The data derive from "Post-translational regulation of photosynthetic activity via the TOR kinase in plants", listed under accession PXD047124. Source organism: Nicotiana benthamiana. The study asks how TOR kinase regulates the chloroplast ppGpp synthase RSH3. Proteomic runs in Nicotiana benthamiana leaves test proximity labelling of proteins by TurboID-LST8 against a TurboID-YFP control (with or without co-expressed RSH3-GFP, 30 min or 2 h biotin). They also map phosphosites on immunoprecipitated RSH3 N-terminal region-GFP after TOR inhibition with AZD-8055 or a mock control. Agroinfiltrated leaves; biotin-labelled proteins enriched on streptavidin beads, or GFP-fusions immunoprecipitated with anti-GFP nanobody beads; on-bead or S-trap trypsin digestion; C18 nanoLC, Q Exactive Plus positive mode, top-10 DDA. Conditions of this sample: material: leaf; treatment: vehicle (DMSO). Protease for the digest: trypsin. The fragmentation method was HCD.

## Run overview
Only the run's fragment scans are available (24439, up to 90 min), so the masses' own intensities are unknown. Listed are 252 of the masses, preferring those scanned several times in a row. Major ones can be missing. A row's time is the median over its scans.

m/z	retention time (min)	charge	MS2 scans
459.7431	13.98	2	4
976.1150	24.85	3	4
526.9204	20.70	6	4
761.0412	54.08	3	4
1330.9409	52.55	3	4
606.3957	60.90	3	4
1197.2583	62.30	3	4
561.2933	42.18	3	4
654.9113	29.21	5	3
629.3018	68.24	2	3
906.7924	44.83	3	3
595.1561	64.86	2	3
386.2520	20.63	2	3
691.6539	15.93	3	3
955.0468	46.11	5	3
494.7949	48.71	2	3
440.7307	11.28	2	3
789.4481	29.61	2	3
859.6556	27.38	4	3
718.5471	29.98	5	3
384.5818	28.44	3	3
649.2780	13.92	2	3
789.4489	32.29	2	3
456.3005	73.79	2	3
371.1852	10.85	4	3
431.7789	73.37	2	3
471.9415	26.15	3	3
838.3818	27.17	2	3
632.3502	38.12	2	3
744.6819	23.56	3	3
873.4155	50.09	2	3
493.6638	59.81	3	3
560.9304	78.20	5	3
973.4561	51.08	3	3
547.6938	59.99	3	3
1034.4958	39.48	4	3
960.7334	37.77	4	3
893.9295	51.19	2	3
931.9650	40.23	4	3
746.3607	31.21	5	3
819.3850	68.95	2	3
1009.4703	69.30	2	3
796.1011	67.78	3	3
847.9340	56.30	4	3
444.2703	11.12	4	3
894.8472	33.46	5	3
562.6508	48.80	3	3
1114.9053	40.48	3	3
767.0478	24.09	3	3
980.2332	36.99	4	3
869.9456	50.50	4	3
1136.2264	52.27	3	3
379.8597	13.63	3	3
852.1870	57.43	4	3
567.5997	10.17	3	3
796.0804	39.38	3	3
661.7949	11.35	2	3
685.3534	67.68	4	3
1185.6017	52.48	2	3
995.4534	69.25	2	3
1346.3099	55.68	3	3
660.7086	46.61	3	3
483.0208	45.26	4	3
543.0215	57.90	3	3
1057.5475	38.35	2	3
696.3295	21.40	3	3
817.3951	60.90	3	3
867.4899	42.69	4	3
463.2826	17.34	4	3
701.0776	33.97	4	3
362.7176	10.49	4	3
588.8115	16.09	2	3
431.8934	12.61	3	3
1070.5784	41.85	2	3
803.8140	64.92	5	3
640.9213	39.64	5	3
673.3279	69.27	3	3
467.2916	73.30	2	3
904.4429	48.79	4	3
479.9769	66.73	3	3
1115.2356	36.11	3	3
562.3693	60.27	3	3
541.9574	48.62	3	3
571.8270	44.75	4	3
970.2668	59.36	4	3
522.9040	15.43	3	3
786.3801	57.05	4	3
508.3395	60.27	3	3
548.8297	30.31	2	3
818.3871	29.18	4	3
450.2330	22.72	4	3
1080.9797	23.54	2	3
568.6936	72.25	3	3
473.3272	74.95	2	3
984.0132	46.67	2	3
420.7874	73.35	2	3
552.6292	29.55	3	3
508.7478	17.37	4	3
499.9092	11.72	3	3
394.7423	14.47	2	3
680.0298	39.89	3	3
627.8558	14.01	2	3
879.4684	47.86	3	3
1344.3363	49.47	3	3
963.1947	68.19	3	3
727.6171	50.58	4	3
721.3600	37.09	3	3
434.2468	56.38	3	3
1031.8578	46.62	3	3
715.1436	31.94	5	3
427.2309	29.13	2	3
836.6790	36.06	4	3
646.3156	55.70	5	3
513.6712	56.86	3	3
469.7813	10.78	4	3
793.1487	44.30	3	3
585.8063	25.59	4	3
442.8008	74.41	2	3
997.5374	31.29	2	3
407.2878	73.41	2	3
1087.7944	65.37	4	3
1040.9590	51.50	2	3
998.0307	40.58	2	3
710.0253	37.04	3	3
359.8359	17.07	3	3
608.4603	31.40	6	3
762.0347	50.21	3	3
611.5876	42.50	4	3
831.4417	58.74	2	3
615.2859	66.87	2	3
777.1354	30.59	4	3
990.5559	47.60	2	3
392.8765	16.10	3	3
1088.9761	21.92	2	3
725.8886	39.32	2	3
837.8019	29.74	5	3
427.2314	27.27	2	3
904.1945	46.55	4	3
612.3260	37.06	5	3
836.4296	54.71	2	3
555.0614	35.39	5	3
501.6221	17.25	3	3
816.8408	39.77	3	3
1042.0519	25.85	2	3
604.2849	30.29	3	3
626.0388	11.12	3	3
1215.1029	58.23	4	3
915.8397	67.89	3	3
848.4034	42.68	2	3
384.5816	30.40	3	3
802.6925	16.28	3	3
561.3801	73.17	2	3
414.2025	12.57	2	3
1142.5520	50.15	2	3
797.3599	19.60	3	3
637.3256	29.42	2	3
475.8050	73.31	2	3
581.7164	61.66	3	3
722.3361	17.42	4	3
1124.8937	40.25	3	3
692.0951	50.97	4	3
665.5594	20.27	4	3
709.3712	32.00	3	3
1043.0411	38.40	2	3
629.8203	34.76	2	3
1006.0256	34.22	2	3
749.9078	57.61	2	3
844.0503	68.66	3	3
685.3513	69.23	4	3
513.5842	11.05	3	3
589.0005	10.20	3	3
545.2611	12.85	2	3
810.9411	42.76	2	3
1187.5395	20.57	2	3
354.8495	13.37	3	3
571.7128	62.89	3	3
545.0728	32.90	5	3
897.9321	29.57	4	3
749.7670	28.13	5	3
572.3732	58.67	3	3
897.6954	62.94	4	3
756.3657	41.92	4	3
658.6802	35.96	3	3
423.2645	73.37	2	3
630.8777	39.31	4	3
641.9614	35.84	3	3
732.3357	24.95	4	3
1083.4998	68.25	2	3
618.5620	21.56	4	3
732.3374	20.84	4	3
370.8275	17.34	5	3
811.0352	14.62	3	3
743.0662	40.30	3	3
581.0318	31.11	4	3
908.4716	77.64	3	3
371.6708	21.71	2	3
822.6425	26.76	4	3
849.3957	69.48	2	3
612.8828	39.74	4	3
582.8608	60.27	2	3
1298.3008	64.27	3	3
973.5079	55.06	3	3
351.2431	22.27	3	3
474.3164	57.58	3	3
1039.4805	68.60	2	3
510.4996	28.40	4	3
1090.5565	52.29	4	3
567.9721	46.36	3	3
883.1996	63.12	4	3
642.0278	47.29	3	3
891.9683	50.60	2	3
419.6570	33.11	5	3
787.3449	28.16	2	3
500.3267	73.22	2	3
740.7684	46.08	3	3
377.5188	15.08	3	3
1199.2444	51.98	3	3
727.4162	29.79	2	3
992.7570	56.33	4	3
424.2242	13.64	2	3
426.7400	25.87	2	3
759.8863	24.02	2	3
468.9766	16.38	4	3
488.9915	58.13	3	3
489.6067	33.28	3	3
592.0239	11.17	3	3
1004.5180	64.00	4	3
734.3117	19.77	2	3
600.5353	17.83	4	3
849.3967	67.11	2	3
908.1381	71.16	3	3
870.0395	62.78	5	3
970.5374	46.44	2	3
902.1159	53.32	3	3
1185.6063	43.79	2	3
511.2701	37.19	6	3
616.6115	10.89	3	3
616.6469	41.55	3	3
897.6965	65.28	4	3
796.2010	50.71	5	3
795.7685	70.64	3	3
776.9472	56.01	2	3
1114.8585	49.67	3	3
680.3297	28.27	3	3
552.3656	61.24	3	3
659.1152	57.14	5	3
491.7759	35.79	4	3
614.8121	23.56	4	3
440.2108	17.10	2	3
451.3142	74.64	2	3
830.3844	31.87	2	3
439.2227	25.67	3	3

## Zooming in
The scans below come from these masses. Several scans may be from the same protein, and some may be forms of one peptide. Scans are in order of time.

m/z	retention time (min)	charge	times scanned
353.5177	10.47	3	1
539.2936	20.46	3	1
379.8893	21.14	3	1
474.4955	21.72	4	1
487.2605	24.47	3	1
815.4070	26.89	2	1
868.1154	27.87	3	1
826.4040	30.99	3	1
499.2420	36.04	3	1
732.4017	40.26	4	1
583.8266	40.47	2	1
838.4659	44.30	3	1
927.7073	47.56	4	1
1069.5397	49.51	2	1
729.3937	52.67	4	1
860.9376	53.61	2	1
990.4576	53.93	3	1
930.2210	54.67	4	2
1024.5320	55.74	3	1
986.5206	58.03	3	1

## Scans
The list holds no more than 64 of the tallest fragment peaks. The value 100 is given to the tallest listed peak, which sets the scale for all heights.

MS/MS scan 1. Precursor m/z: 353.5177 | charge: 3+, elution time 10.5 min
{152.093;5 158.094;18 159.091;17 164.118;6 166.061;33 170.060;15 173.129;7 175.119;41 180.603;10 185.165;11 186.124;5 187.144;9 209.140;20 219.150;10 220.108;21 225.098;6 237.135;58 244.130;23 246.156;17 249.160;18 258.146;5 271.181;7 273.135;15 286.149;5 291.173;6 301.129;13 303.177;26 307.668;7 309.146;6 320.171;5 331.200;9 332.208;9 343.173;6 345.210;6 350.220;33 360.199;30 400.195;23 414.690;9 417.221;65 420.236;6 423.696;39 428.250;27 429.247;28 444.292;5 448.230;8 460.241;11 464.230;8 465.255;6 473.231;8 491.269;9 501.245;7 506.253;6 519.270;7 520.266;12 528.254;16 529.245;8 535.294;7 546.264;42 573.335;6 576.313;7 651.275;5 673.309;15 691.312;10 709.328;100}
Fragment annotation: 175.119: y_1, 246.156: y_2, 303.177: y_3, 152.093: y_3++, 360.199: y_4, 180.603: y_4++, 417.221: y_5, 546.264: y_6, 709.328: y_7, 423.696: y_8++, 473.231: y_9++, 350.220: b_3, 158.094: y_1-NH3, 286.149: y_3-NH3, 343.173: y_4-NH3, 400.195: y_5-NH3, 528.254: y_6-H2O, 691.312: y_7-H2O, 414.690: y_8-H2O++, 464.230: y_9-H2O++, 332.208: b_3-H2O, 185.165: a_2, 209.140: VH-CO internal, 237.135: VH internal, 273.135: HY-CO internal, 301.129: HY internal, 529.245: VHYE internal
Best hit: LVHYEGGGAR
Confidence in the match: 0.99
Source protein: beta-galactosidase (LOC107783362, A0A1S3Z5S0, Nicotiana tabacum)

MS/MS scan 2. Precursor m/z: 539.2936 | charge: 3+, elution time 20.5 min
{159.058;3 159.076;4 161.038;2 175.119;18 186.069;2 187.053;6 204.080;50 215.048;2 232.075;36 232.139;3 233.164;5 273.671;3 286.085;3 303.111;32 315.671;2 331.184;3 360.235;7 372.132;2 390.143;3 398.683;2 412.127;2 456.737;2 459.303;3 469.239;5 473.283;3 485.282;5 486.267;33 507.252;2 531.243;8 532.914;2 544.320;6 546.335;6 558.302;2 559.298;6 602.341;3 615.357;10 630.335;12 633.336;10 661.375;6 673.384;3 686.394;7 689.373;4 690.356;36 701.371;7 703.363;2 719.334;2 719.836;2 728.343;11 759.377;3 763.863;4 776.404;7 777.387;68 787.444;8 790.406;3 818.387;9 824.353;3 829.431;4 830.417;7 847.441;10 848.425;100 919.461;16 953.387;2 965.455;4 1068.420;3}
Fragment annotation: 175.119: y_1, 473.283: y_4, 544.320: y_5, 615.357: y_6, 686.394: y_7, 787.444: y_8, 559.298: b_5, 630.335: b_6, 315.671: b_6++, 701.371: b_7, 829.431: b_8, 456.737: b_9-H2O++, 602.341: a_6
Best hit: RGTPFAAQTAAANAIR
Confidence in the match: 0.90
Source protein: Small ribosomal subunit protein uS11c (rps11, Q3C1M2, Nicotiana sylvestris)

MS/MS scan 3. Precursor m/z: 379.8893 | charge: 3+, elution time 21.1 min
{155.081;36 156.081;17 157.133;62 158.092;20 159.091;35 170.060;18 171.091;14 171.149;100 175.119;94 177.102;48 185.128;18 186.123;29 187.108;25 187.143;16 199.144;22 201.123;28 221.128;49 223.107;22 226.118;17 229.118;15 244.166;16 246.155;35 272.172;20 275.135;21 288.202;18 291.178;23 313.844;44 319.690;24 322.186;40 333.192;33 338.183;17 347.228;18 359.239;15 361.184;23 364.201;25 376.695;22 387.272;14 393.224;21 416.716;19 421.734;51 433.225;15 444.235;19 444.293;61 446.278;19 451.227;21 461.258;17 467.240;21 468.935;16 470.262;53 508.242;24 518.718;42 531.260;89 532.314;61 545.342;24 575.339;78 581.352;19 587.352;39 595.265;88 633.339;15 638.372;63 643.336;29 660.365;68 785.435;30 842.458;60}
Fragment annotation: 175.119: y_1, 288.202: y_2, 387.272: y_3, 444.293: y_4, 581.352: y_5, 291.178: y_5++, 638.372: y_6, 319.690: y_6++, 785.435: y_7, 393.224: y_7++, 842.458: y_8, 421.734: y_8++, 470.262: y_9++, 313.844: y_9+++, 199.144: b_2, 158.092: y_1-NH3, 171.149: a_2
Best hit: VVPGFGHGVLR
Confidence in the match: 0.99
Source protein: Citrate synthase (LOC104240548, A0A1U7XS13, Nicotiana sylvestris)

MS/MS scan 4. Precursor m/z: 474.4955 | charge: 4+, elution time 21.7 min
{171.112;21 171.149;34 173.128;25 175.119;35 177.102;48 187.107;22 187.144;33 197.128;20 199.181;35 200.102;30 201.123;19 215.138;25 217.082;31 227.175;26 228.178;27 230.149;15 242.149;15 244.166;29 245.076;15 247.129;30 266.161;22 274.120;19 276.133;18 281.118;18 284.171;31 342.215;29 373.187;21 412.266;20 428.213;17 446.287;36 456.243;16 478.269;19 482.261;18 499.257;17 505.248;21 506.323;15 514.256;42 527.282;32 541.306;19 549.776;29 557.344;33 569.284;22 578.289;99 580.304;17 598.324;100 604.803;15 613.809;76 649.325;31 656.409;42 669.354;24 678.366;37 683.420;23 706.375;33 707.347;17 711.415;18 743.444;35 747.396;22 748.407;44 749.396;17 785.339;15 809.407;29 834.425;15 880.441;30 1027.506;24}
Fragment annotation: 284.171: y_2, 412.266: y_3, 541.306: y_4, 678.366: y_5, 809.407: y_6, 880.441: y_7, 1027.506: y_8, 514.256: y_8++, 549.776: y_9++, 578.289: y_10++, 613.809: y_11++, 649.325: y_12++, 580.304: y_17+++, 456.243: b_5, 527.282: b_6, 598.324: b_7, 669.354: b_8, 266.161: y_2-H2O, 505.248: y_8-H2O++, 569.284: y_10-H2O++, 604.803: y_11-H2O++, 200.102: GAA internal, 242.149: LGA internal, 276.133: GAF internal
Best hit: VGELGAAAAGAFAMHEKHK
Confidence in the match: 0.99
Source protein: Abscisic stress-ripening protein 2 (LOC104229871, A0A1U7WUB5, Nicotiana sylvestris)

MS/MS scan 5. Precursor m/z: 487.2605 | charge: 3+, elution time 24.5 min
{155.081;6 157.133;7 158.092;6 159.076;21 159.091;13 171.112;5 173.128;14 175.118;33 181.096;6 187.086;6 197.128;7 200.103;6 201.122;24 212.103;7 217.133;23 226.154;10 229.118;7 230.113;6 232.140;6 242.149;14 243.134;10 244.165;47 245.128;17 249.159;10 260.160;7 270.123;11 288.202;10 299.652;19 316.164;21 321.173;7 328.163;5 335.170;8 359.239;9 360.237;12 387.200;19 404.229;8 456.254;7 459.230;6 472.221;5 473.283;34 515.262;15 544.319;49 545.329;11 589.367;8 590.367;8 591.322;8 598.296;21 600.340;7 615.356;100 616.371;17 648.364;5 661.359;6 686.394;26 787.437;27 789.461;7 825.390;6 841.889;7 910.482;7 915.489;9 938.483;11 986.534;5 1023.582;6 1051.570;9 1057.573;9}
Relative to scan 2, this peptide measures about 156.10 Da lighter. Recurring here: scan 2's y_1, y_4, y_5, y_6, y_7 and y_8.
Fragment annotation: 175.118: y_1, 288.202: y_2, 359.239: y_3, 473.283: y_4, 544.319: y_5, 615.356: y_6, 686.394: y_7, 787.437: y_8, 986.534: y_10, 1057.573: y_11, 159.076: b_2, 158.092: y_1-NH3, 456.254: y_4-NH3, 316.164: PFA internal, 328.163: AAAN internal, 387.200: PFAA internal, 515.262: PFAAQ internal
Best hit: GTPFAAQTAAANAIR
Confidence in the match: 0.99
Source protein: Small ribosomal subunit protein uS11c (rps11, Q3C1M2, Nicotiana sylvestris)

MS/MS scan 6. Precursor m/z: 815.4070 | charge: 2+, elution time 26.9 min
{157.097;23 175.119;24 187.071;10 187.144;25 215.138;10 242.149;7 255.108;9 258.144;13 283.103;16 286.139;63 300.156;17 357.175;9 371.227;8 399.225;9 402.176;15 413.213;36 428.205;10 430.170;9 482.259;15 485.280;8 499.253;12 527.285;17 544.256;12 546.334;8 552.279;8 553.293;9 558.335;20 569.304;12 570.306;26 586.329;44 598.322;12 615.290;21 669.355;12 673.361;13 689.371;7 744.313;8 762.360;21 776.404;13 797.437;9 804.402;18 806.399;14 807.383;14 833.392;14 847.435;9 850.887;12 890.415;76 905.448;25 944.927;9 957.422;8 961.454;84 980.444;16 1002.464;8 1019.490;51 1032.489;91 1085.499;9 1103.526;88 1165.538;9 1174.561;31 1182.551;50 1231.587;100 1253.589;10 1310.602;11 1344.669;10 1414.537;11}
Against scan 4, this peptide measures about 265.15 Da lighter. Recurring here: that scan's b_6, b_7 and b_8. Moved by the same mass: scan 4's y_5 to 413.213 (y_3 here), y_6 to 544.256 (y_4 here), y_7 to 615.290 (y_5 here), y_8 to 762.360 (y_6 here).
Fragment annotation: 413.213: y_3, 544.256: y_4, 615.290: y_5, 762.360: y_6, 833.392: y_7, 890.415: y_8, 961.454: y_9, 1032.489: y_10, 1103.526: y_11, 1174.561: y_12, 1231.587: y_13, 1344.669: y_14, 157.097: b_2, 286.139: b_3, 399.225: b_4, 527.285: b_6, 598.322: b_7, 669.355: b_8, 258.144: a_3, 371.227: a_4, 806.399: precursor-H2O++, 187.071: GE internal, 242.149: LGA internal, 300.156: GEL internal, 357.175: GELG internal
Best hit: VGELGAAAAGAFAMHEK
Confidence in the match: 0.99
Source protein: Abscisic stress-ripening protein 2 (LOC104229871, A0A1U7WUB5, Nicotiana sylvestris)
Likely interfering peptide: FGNGAYNTMDNGVLR (2+), giving 175.119: y_1, 558.335: y_5, 673.361: y_6, 804.402: y_7, 905.448: y_8, 1019.490: y_9, 1182.551: y_10, 1253.589: y_11

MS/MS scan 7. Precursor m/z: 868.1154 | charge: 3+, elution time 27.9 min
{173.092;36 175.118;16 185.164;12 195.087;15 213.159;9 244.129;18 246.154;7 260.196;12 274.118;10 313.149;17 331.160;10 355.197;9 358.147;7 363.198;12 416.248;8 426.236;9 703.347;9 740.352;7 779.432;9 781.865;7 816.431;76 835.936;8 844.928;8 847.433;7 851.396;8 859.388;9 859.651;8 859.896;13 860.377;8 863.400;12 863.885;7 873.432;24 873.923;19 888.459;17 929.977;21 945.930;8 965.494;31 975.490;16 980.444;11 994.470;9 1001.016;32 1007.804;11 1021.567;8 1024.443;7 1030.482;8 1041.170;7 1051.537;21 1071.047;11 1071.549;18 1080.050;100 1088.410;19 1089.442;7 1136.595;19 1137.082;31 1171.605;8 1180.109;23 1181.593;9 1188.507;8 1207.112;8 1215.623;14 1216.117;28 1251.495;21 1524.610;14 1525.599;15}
Fragment annotation: none
Best hit: not identified

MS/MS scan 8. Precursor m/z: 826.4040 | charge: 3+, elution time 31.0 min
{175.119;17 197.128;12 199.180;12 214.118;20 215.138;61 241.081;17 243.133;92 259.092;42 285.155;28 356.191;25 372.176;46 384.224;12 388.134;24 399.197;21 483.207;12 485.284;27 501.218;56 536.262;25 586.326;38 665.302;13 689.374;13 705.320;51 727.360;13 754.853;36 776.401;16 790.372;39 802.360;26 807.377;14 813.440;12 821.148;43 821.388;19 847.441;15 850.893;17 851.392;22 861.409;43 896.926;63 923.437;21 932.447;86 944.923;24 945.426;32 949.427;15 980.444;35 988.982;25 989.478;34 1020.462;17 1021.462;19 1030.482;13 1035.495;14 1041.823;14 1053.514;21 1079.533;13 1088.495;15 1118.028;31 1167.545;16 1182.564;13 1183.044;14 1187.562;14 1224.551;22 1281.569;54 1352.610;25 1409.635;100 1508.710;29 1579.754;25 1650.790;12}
Fragment annotation: 399.197: y_3, 536.262: y_4, 665.302: y_5, 802.360: y_6, 949.427: y_7, 1020.462: y_8, 1167.545: y_9, 1224.551: y_10, 1281.569: y_11, 1352.610: y_12, 1409.635: y_13, 705.320: y_13++, 1508.710: y_14, 754.853: y_14++, 1579.754: y_15, 790.372: y_15++, 1650.790: y_16, 861.409: y_17++, 896.926: y_18++, 932.447: y_19++, 988.982: y_20++, 1053.514: y_21++, 1118.028: y_22++, 1182.564: y_23++, 243.133: b_2, 372.176: b_3, 501.218: b_4, 923.437: y_19-H2O++, 483.207: b_4-H2O, 215.138: a_2, 214.118: AAA internal, 241.081: EE-H2O internal, 259.092: EE internal, 285.155: AAAA internal, 388.134: EEE internal, 989.478: y_20++ isotope, 1021.462: y_8 isotope
Best hit: IEEEIAAAAAVGAGGFAFHEHHDK
Confidence in the match: 0.99
Source protein: Abscisic stress-ripening protein 2 (LOC104229871, A0A1U7WUB5, Nicotiana sylvestris)

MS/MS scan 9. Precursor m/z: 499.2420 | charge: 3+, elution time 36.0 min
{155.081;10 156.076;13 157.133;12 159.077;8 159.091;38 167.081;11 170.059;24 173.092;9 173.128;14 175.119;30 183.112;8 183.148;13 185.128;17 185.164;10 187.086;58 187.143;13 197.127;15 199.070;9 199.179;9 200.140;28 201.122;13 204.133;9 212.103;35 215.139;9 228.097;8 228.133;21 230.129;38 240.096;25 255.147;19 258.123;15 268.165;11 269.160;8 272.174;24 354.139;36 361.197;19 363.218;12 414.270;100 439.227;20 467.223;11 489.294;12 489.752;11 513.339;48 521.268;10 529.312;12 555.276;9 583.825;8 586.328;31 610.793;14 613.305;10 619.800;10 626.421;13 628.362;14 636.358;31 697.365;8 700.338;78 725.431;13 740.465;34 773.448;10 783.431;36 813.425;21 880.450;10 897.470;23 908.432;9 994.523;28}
Fragment annotation: 175.119: y_1, 361.197: y_2, 489.294: y_3, 636.358: y_4, 783.431: y_5, 897.470: y_6, 994.523: y_7, 555.276: y_8++, 619.800: y_9++, 258.123: b_2, 880.450: y_6-NH3, 610.793: y_9-H2O++, 230.129: a_2, 159.091: Imm-W
Best hit: AWEDPNFFKWR
Confidence in the match: 0.99
Source protein: beta-galactosidase (LOC107783362, A0A1S3Z5S0, Nicotiana tabacum)

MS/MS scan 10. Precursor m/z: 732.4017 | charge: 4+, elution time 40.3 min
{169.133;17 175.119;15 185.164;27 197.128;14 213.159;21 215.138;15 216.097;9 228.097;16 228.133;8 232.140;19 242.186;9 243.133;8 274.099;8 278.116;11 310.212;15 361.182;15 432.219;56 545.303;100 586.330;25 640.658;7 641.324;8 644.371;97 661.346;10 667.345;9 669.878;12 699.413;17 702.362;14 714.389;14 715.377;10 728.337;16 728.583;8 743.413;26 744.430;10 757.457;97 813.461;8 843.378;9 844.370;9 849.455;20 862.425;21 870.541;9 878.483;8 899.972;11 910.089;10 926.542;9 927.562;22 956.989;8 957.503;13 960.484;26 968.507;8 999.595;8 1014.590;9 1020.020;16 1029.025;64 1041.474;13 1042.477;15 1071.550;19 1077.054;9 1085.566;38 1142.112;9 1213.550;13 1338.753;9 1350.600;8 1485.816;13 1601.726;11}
Fragment annotation: 175.119: y_1, 232.140: y_2, 361.182: y_3, 432.219: y_4, 545.303: y_5, 644.371: y_6, 757.457: y_7, 870.541: y_8, 927.562: y_9, 1014.590: y_10, 215.138: b_2, 1338.753: b_11, 669.878: b_11++, 1485.816: b_12, 743.413: b_12++, 849.455: b_14++, 899.972: b_15++, 956.989: b_16++, 667.345: b_17+++, 1029.025: b_18++, 1085.566: b_19++, 1142.112: b_20++, 197.128: b_2-H2O, 310.212: b_3-H2O, 1020.020: b_18-H2O++, 1077.054: b_19-NH3++, 185.164: IV-CO internal, 213.159: IV internal, 216.097: TN internal, 242.186: IK internal
Best hit: ITIKPQTDRWVFPDTNSGIIVLAEGR
Confidence in the match: 0.99
Source protein: Adenosylhomocysteinase (SAHH, P68172, Nicotiana sylvestris)

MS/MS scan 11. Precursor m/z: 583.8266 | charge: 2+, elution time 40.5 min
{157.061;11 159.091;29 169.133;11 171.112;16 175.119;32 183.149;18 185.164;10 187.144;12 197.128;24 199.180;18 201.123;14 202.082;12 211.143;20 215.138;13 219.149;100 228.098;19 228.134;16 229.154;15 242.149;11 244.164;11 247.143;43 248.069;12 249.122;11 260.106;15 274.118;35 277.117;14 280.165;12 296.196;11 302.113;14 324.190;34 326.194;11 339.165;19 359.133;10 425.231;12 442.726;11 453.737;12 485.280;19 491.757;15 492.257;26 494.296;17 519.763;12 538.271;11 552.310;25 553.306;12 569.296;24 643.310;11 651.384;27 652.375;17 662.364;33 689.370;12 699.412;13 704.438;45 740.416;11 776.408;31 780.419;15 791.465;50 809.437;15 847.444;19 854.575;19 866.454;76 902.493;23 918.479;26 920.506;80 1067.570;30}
Fragment annotation: 494.296: y_4, 704.438: y_6, 791.465: y_7, 920.506: y_8, 1067.570: y_9, 247.143: b_2, 902.493: y_8-H2O, 219.149: a_2
Best hit: VFESPLSFLK
Confidence in the match: 0.99
Source protein: Elongator complex protein 2 (LOC104243321, A0A1U7Y0Z0, Nicotiana sylvestris)

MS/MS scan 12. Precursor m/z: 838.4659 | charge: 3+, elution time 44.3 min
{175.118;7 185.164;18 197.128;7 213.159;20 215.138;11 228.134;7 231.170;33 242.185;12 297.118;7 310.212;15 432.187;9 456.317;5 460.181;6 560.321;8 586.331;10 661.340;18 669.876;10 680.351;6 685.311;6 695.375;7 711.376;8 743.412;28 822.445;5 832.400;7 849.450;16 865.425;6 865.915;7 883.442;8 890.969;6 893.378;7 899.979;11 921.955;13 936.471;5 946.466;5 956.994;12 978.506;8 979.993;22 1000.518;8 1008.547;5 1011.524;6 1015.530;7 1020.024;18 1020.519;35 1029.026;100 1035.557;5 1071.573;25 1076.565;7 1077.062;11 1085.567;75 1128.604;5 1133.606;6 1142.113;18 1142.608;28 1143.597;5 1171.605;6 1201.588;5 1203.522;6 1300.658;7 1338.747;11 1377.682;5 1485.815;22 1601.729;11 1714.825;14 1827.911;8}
Relative to scan 10, the neutral mass is about 413.20 Da lighter. Recurring here: scan 10's b_12, b_12++, b_14++, b_15++, b_16++, b_18++, b_19++ and b_20++. Moved by the same mass: scan 10's y_6 to 231.170 (y_2 here).
Fragment annotation: 231.170: y_2, 215.138: b_2, 456.317: b_4, 1338.747: b_11, 669.876: b_11++, 1485.815: b_12, 743.412: b_12++, 849.450: b_14++, 899.979: b_15++, 956.994: b_16++, 1000.518: b_17++, 1029.026: b_18++, 1085.567: b_19++, 1142.113: b_20++, 213.159: y_2-H2O, 1011.524: y_10-NH3, 197.128: b_2-H2O, 310.212: b_3-H2O, 890.969: b_15-H2O++, 1020.024: b_18-H2O++, 1020.519: b_18-NH3++, 1076.565: b_19-H2O++, 1077.062: b_19-NH3++, 1133.606: b_20-NH3++, 242.185: IK internal, 1142.608: b_20++ isotope
Best hit: ITIKPQTDRWVFPDTNSGIIVL
Confidence in the match: 0.99
Source protein: Adenosylhomocysteinase (SAHH, P68172, Nicotiana sylvestris)

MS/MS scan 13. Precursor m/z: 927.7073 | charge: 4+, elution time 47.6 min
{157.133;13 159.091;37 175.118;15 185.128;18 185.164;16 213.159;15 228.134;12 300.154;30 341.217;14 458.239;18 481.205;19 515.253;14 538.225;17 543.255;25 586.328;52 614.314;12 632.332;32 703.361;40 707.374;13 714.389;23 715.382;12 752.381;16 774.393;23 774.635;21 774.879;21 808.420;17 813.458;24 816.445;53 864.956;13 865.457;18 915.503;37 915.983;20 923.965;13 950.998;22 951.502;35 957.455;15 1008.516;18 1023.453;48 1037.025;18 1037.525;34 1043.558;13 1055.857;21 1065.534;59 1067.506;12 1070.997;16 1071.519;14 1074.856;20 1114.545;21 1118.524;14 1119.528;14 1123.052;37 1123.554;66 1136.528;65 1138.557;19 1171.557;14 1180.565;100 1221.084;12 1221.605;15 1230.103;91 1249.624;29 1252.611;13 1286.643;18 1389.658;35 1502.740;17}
Fragment annotation: 1123.554: y_10, 1252.611: y_11, 1389.658: y_12, 1502.740: y_13, 808.420: y_14++, 864.956: y_15++, 950.998: y_17++, 1008.516: y_18++, 1037.025: y_19++, 1065.534: y_20++, 1123.052: y_21++, 1180.565: y_22++, 1230.103: y_23++, 1286.643: y_24++, 1055.857: y_31+++, 1074.856: y_32+++, 185.128: b_2, 300.154: b_3, 543.255: b_5, 1023.453: b_11, 1136.528: b_12, 1249.624: b_13, 1114.545: y_21-NH3++, 1171.557: y_22-H2O++, 1221.084: y_23-H2O++, 1221.605: y_23-NH3++, 1118.524: b_12-H2O, 157.133: a_2, 185.164: IV-CO internal, 213.159: IV internal, 481.205: PGGGPD internal, 159.091: Imm-W, 865.457: y_15++ isotope, 951.502: y_17++ isotope, 1037.525: y_19++ isotope, 1119.528: b_12-H2O isotope
Best hit: ALDWGPGGGPDLIVDDGGDATLLIHEGVKAEEEYAK
Confidence in the match: 0.99
Source protein: a variant or close relative of Adenosylhomocysteinase (SAHH, P68172, Nicotiana sylvestris)

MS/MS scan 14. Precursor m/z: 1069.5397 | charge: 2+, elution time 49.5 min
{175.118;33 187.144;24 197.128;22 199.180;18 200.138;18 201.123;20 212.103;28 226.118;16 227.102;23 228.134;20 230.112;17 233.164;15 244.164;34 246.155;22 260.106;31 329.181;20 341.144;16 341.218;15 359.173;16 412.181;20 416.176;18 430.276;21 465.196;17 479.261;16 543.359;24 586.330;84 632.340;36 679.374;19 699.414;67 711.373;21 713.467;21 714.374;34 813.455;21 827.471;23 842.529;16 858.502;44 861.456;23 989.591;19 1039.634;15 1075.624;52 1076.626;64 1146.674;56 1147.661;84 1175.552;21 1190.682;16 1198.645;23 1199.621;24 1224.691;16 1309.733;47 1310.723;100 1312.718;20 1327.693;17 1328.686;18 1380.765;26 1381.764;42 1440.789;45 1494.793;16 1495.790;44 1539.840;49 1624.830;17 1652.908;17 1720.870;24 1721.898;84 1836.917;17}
Fragment annotation: 175.118: y_1, 246.155: y_2, 430.276: y_4, 543.359: y_5, 713.467: y_7, 1075.624: y_10, 1146.674: y_11, 1309.733: y_12, 1380.765: y_13, 1495.790: y_14, 1624.830: y_15, 1721.898: y_16, 861.456: y_16++, 1836.917: y_17, 230.112: b_3, 416.176: b_5, 212.103: b_3-H2O, 1076.626: y_10 isotope, 1381.764: y_13 isotope
Best hit: ASAADPEN(+0.98)AYASFQGLLALAR selected as M+1
Confidence in the match: 0.90
Source protein: CAX-interacting protein 4 (LOC104241279, A0A1U7XR17, Nicotiana sylvestris)

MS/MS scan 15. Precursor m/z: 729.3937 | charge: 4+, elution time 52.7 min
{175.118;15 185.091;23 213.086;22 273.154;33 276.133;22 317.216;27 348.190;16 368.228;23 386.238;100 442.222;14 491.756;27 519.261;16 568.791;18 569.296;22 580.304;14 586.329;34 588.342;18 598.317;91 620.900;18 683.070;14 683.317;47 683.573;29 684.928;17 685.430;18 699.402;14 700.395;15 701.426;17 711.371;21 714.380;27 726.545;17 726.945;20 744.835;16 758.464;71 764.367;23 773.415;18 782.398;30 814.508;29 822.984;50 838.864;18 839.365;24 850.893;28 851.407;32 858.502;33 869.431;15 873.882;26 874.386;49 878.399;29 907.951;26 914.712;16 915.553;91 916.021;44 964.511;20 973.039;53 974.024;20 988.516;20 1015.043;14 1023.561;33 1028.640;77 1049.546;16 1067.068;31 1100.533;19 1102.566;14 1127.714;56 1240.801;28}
Fragment annotation: 317.216: y_3, 588.342: y_5, 701.426: y_6, 814.508: y_7, 915.553: y_8, 1028.640: y_9, 1127.714: y_10, 1240.801: y_11, 620.900: y_11++, 684.928: y_12++, 758.464: y_13++, 822.984: y_14++, 858.502: y_15++, 973.039: y_17++, 1023.561: y_18++, 1067.068: y_19++, 273.154: b_3, 386.238: b_4, 598.317: b_6, 348.190: b_7++, 782.398: b_8, 869.431: b_9, 1015.043: y_18-NH3++, 368.228: b_4-H2O, 580.304: b_6-H2O, 185.091: PS internal, 213.086: PD internal, 276.133: FQ internal, 685.430: y_12++ isotope
Best hit: SGKLPDPSSTDNAEFQLVLTIIRDGLK
Confidence in the match: 0.99
Source protein: a variant or close relative of Adenosylhomocysteinase (SAHH, P68172, Nicotiana sylvestris)

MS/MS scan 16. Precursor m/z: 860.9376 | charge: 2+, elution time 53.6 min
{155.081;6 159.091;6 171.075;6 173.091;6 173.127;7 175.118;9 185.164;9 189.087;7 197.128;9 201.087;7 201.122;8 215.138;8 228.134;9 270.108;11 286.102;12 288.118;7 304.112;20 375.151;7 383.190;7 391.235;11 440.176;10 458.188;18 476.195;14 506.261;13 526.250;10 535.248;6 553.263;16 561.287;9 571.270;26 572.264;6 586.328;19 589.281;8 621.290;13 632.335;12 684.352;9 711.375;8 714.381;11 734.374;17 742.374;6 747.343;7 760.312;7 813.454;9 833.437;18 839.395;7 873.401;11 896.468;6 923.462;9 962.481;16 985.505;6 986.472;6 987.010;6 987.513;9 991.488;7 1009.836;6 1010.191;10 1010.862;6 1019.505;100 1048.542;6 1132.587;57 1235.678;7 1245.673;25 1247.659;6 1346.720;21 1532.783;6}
Fragment annotation: 391.235: y_3, 506.261: y_4, 621.290: y_5, 734.374: y_6, 833.437: y_7, 962.481: y_8, 1019.505: y_9, 1132.587: y_10, 1245.673: y_11, 1346.720: y_12, 1532.783: y_14, 189.087: b_2, 304.112: b_3, 375.151: b_4, 476.195: b_5, 589.281: b_6, 171.075: b_2-H2O, 286.102: b_3-H2O, 458.188: b_5-H2O, 571.270: b_6-H2O, 684.352: b_7-H2O, 561.287: a_6, 155.081: AT-H2O internal, 173.091: AT internal, 197.128: TL-H2O internal, 215.138: TL internal, 270.108: TDA-H2O internal, 288.118: TDA internal
Best hit: STDATLLGEVLDDMIK
Confidence in the match: 0.99
Source protein: a variant or close relative of beta-galactosidase (LOC107783362, A0A1S3Z5S0, Nicotiana tabacum)

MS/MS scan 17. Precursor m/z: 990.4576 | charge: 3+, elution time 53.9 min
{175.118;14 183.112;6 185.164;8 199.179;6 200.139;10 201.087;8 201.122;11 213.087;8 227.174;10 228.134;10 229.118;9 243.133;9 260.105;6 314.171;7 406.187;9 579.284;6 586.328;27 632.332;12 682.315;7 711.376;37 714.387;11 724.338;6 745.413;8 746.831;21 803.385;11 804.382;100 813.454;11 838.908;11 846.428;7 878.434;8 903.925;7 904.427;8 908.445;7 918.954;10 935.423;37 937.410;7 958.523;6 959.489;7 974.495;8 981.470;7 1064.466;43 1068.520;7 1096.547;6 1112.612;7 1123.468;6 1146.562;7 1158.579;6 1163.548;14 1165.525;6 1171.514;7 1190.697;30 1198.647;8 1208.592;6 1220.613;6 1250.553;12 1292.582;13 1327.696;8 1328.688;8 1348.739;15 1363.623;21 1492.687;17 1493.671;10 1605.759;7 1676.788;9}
Fragment annotation: 175.118: y_1, 406.187: y_3, 804.382: y_7, 935.423: y_8, 1064.466: y_9, 1163.548: y_10, 1292.582: y_11, 1250.553: b_11, 1363.623: b_12, 682.315: b_12++, 1492.687: b_13, 746.831: b_13++, 1605.759: b_14, 803.385: b_14++, 1676.788: b_15, 838.908: b_15++, 201.087: AE internal, 201.122: EV-CO internal, 229.118: EV internal, 243.133: LE internal, 314.171: ELA internal
Best hit: DMSQADFGRLEIELAEVEMPGLMAC(+57.02)R selected as M+1
Confidence in the match: 0.90
Source protein: Adenosylhomocysteinase (SAHH, P68172, Nicotiana sylvestris)

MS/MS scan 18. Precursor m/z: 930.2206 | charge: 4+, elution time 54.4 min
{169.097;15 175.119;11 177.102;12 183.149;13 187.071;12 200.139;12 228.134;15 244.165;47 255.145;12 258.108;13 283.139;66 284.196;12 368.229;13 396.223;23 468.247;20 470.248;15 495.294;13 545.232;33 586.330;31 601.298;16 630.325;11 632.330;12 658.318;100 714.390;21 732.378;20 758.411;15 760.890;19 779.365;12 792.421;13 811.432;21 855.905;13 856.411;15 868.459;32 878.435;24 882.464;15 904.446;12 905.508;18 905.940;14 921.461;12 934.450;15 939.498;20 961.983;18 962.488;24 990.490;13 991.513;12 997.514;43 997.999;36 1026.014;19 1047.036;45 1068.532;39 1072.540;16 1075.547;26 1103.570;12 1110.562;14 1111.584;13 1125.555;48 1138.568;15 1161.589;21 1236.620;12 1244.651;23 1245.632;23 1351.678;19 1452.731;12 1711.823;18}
Fragment annotation: 175.119: y_1, 200.139: b_2, 468.247: b_4, 1138.568: b_9, 855.905: b_15++, 990.490: b_18++, 1047.036: b_19++, 1103.570: b_20++, 601.298: y_4-NH3, 1110.562: a_9, 856.411: b_15++ isotope
Best hit: AKHMEQHYLLSGDAEGVIILWEYSLVDEKWR selected as M+2
Confidence in the match: 0.45
Source protein: Elongator complex protein 2 (LOC104243321, A0A1U7Y0Z0, Nicotiana sylvestris), if the peptide is right

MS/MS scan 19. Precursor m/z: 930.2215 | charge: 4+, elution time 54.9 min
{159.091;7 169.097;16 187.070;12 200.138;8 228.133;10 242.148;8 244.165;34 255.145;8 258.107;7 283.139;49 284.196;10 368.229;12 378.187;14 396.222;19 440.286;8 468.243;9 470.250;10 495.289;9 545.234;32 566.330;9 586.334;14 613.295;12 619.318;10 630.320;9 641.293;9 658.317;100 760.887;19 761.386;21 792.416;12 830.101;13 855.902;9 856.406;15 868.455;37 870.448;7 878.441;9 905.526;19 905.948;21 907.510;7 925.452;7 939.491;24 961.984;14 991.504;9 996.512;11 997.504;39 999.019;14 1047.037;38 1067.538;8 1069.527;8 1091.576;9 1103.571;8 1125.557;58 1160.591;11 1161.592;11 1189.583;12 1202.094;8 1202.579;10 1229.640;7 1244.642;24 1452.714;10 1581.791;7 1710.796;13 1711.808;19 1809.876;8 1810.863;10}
Fragment annotation: none
Best hit: not identified

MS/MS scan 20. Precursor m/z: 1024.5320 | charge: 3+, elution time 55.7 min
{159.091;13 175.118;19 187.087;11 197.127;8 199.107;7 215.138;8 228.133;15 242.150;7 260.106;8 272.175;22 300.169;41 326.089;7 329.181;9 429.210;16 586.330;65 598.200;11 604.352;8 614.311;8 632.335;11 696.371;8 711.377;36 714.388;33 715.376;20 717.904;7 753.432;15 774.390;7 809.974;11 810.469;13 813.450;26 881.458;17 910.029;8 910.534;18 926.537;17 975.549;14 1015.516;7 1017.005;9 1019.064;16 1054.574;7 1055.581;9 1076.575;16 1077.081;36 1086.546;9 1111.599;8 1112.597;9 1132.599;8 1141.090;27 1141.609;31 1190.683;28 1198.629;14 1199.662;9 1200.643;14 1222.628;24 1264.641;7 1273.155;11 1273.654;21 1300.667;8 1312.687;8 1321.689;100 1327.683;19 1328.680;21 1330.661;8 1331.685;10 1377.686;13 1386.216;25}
Fragment annotation: 175.118: y_1, 604.352: y_10++, 717.904: y_12++, 753.432: y_13++, 809.974: y_14++, 910.029: y_16++, 975.549: y_17++, 1019.064: y_18++, 1076.575: y_19++, 1141.090: y_20++, 1222.628: y_21++, 1273.155: y_22++, 1321.689: y_23++, 1386.216: y_24++, 300.169: b_2, 429.210: b_3, 881.458: y_7-NH3, 1132.599: y_20-NH3++, 1264.641: y_22-NH3++, 1312.687: y_23-H2O++, 1377.686: y_24-NH3++, 272.175: a_2, 197.127: VP internal, 199.107: PT internal, 228.133: QV internal, 242.150: VAA internal, 159.091: Imm-W, 810.469: y_14++ isotope, 910.534: y_16++ isotope, 1077.081: y_19++ isotope, 1273.654: y_22++ isotope
Best hit: LWEPTYEDSMSLIAQVPLVAAYVYRR selected as M+1
Confidence in the match: 0.99
Source protein: Citrate synthase (LOC104240548, A0A1U7XS13, Nicotiana sylvestris)

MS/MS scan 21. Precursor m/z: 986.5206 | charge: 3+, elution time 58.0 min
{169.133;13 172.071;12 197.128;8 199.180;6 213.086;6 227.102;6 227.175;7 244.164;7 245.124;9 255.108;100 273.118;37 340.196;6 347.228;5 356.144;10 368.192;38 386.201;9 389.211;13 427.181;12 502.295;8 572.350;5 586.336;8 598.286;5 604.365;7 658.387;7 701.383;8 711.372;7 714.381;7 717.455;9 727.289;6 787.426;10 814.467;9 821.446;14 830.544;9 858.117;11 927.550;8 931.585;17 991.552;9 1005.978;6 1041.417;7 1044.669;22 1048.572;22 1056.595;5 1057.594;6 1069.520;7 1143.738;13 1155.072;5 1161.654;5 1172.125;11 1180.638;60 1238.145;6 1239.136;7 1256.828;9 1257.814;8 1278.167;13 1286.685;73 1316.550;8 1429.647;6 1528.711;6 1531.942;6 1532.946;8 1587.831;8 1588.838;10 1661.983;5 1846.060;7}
Fragment annotation: 347.228: y_3, 604.365: y_5, 717.455: y_6, 830.544: y_7, 931.585: y_8, 1044.669: y_9, 1143.738: y_10, 1256.828: y_11, 1531.942: y_13, 1846.060: y_16, 1180.638: y_21++, 1238.145: y_22++, 1286.685: y_23++, 172.071: b_2, 273.118: b_3, 386.201: b_4, 598.286: b_6, 1172.125: y_21-NH3++, 1278.167: y_23-NH3++, 255.108: b_3-H2O, 368.192: b_4-H2O, 245.124: a_3, 199.180: II-CO internal, 213.086: PD internal, 227.175: II internal, 1532.946: y_13 isotope
Best hit: NGTIPDPNSTDNAEFQLVLTIIKESLK
Confidence in the match: 0.99
Source protein: Adenosylhomocysteinase (SAHH, P68172, Nicotiana sylvestris)

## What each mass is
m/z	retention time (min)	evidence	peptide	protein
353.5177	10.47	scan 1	LVHYEGGGAR	beta-galactosidase (A0A1S3Z5S0)
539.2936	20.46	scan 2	RGTPFAAQTAAANAIR	rps11
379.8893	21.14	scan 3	VVPGFGHGVLR	Citrate synthase (A0A1U7XS13)
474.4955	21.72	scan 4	VGELGAAAAGAFAMHEKHK	Abscisic stress-ripening protein 2 (A0A1U7WUB5)
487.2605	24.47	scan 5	GTPFAAQTAAANAIR	rps11
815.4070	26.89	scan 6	VGELGAAAAGAFAMHEK	Abscisic stress-ripening protein 2 (A0A1U7WUB5)
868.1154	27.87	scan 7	unknown	-
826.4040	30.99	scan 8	IEEEIAAAAAVGAGGFAFHEHHDK	Abscisic stress-ripening protein 2 (A0A1U7WUB5)
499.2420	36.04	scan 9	AWEDPNFFKWR	beta-galactosidase (A0A1S3Z5S0)
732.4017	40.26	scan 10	ITIKPQTDRWVFPDTNSGIIVLAEGR	SAHH
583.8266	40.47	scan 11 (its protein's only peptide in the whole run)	VFESPLSFLK	Elongator complex protein 2 (A0A1U7Y0Z0) (rests on one peptide)
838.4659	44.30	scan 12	ITIKPQTDRWVFPDTNSGIIVL	SAHH
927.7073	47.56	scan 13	ALDWGPGGGPDLIVDDGGDATLLIHEGVKAEEEYAK	a variant or close relative of SAHH
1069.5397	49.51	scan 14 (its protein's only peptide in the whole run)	ASAADPEN(+0.98)AYASFQGLLALAR selected as M+1	CAX-interacting protein 4 (A0A1U7XR17) (rests on one peptide)
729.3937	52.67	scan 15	SGKLPDPSSTDNAEFQLVLTIIRDGLK	a variant or close relative of SAHH
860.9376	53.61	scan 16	STDATLLGEVLDDMIK	a variant or close relative of beta-galactosidase (A0A1S3Z5S0)
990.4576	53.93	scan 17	DMSQADFGRLEIELAEVEMPGLMAC(+57.02)R selected as M+1	SAHH
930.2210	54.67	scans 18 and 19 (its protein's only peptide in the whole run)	AKHMEQHYLLSGDAEGVIILWEYSLVDEKWR selected as M+2 (only a guess)	Elongator complex protein 2 (A0A1U7Y0Z0), if the peptide is right (rests on one peptide)
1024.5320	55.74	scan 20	LWEPTYEDSMSLIAQVPLVAAYVYRR selected as M+1	Citrate synthase (A0A1U7XS13)
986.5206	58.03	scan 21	NGTIPDPNSTDNAEFQLVLTIIKESLK	SAHH

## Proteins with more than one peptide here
- Scans 1, 9 and 16: 3 peptides of beta-galactosidase (LOC107783362, A0A1S3Z5S0, Nicotiana tabacum) or of its close relatives.
- Scans 2 and 5: 2 peptides of Small ribosomal subunit protein uS11c (rps11, Q3C1M2, Nicotiana sylvestris). These scans cover residues 66-81 of its 138 residues.
- Scans 3 and 20: 2 peptides of Citrate synthase (LOC104240548, A0A1U7XS13, Nicotiana sylvestris). These scans cover residues 201-226 and 347-357 of its 470 residues.
- Scans 4, 6 and 8: 3 peptides of Abscisic stress-ripening protein 2 (LOC104229871, A0A1U7WUB5, Nicotiana sylvestris). These scans cover residues 37-55 and 68-91 of its 110 residues.
- Scans 10, 12, 13, 15, 17 and 21: 6 peptides of Adenosylhomocysteinase (SAHH, P68172, Nicotiana sylvestris) or of its close relatives.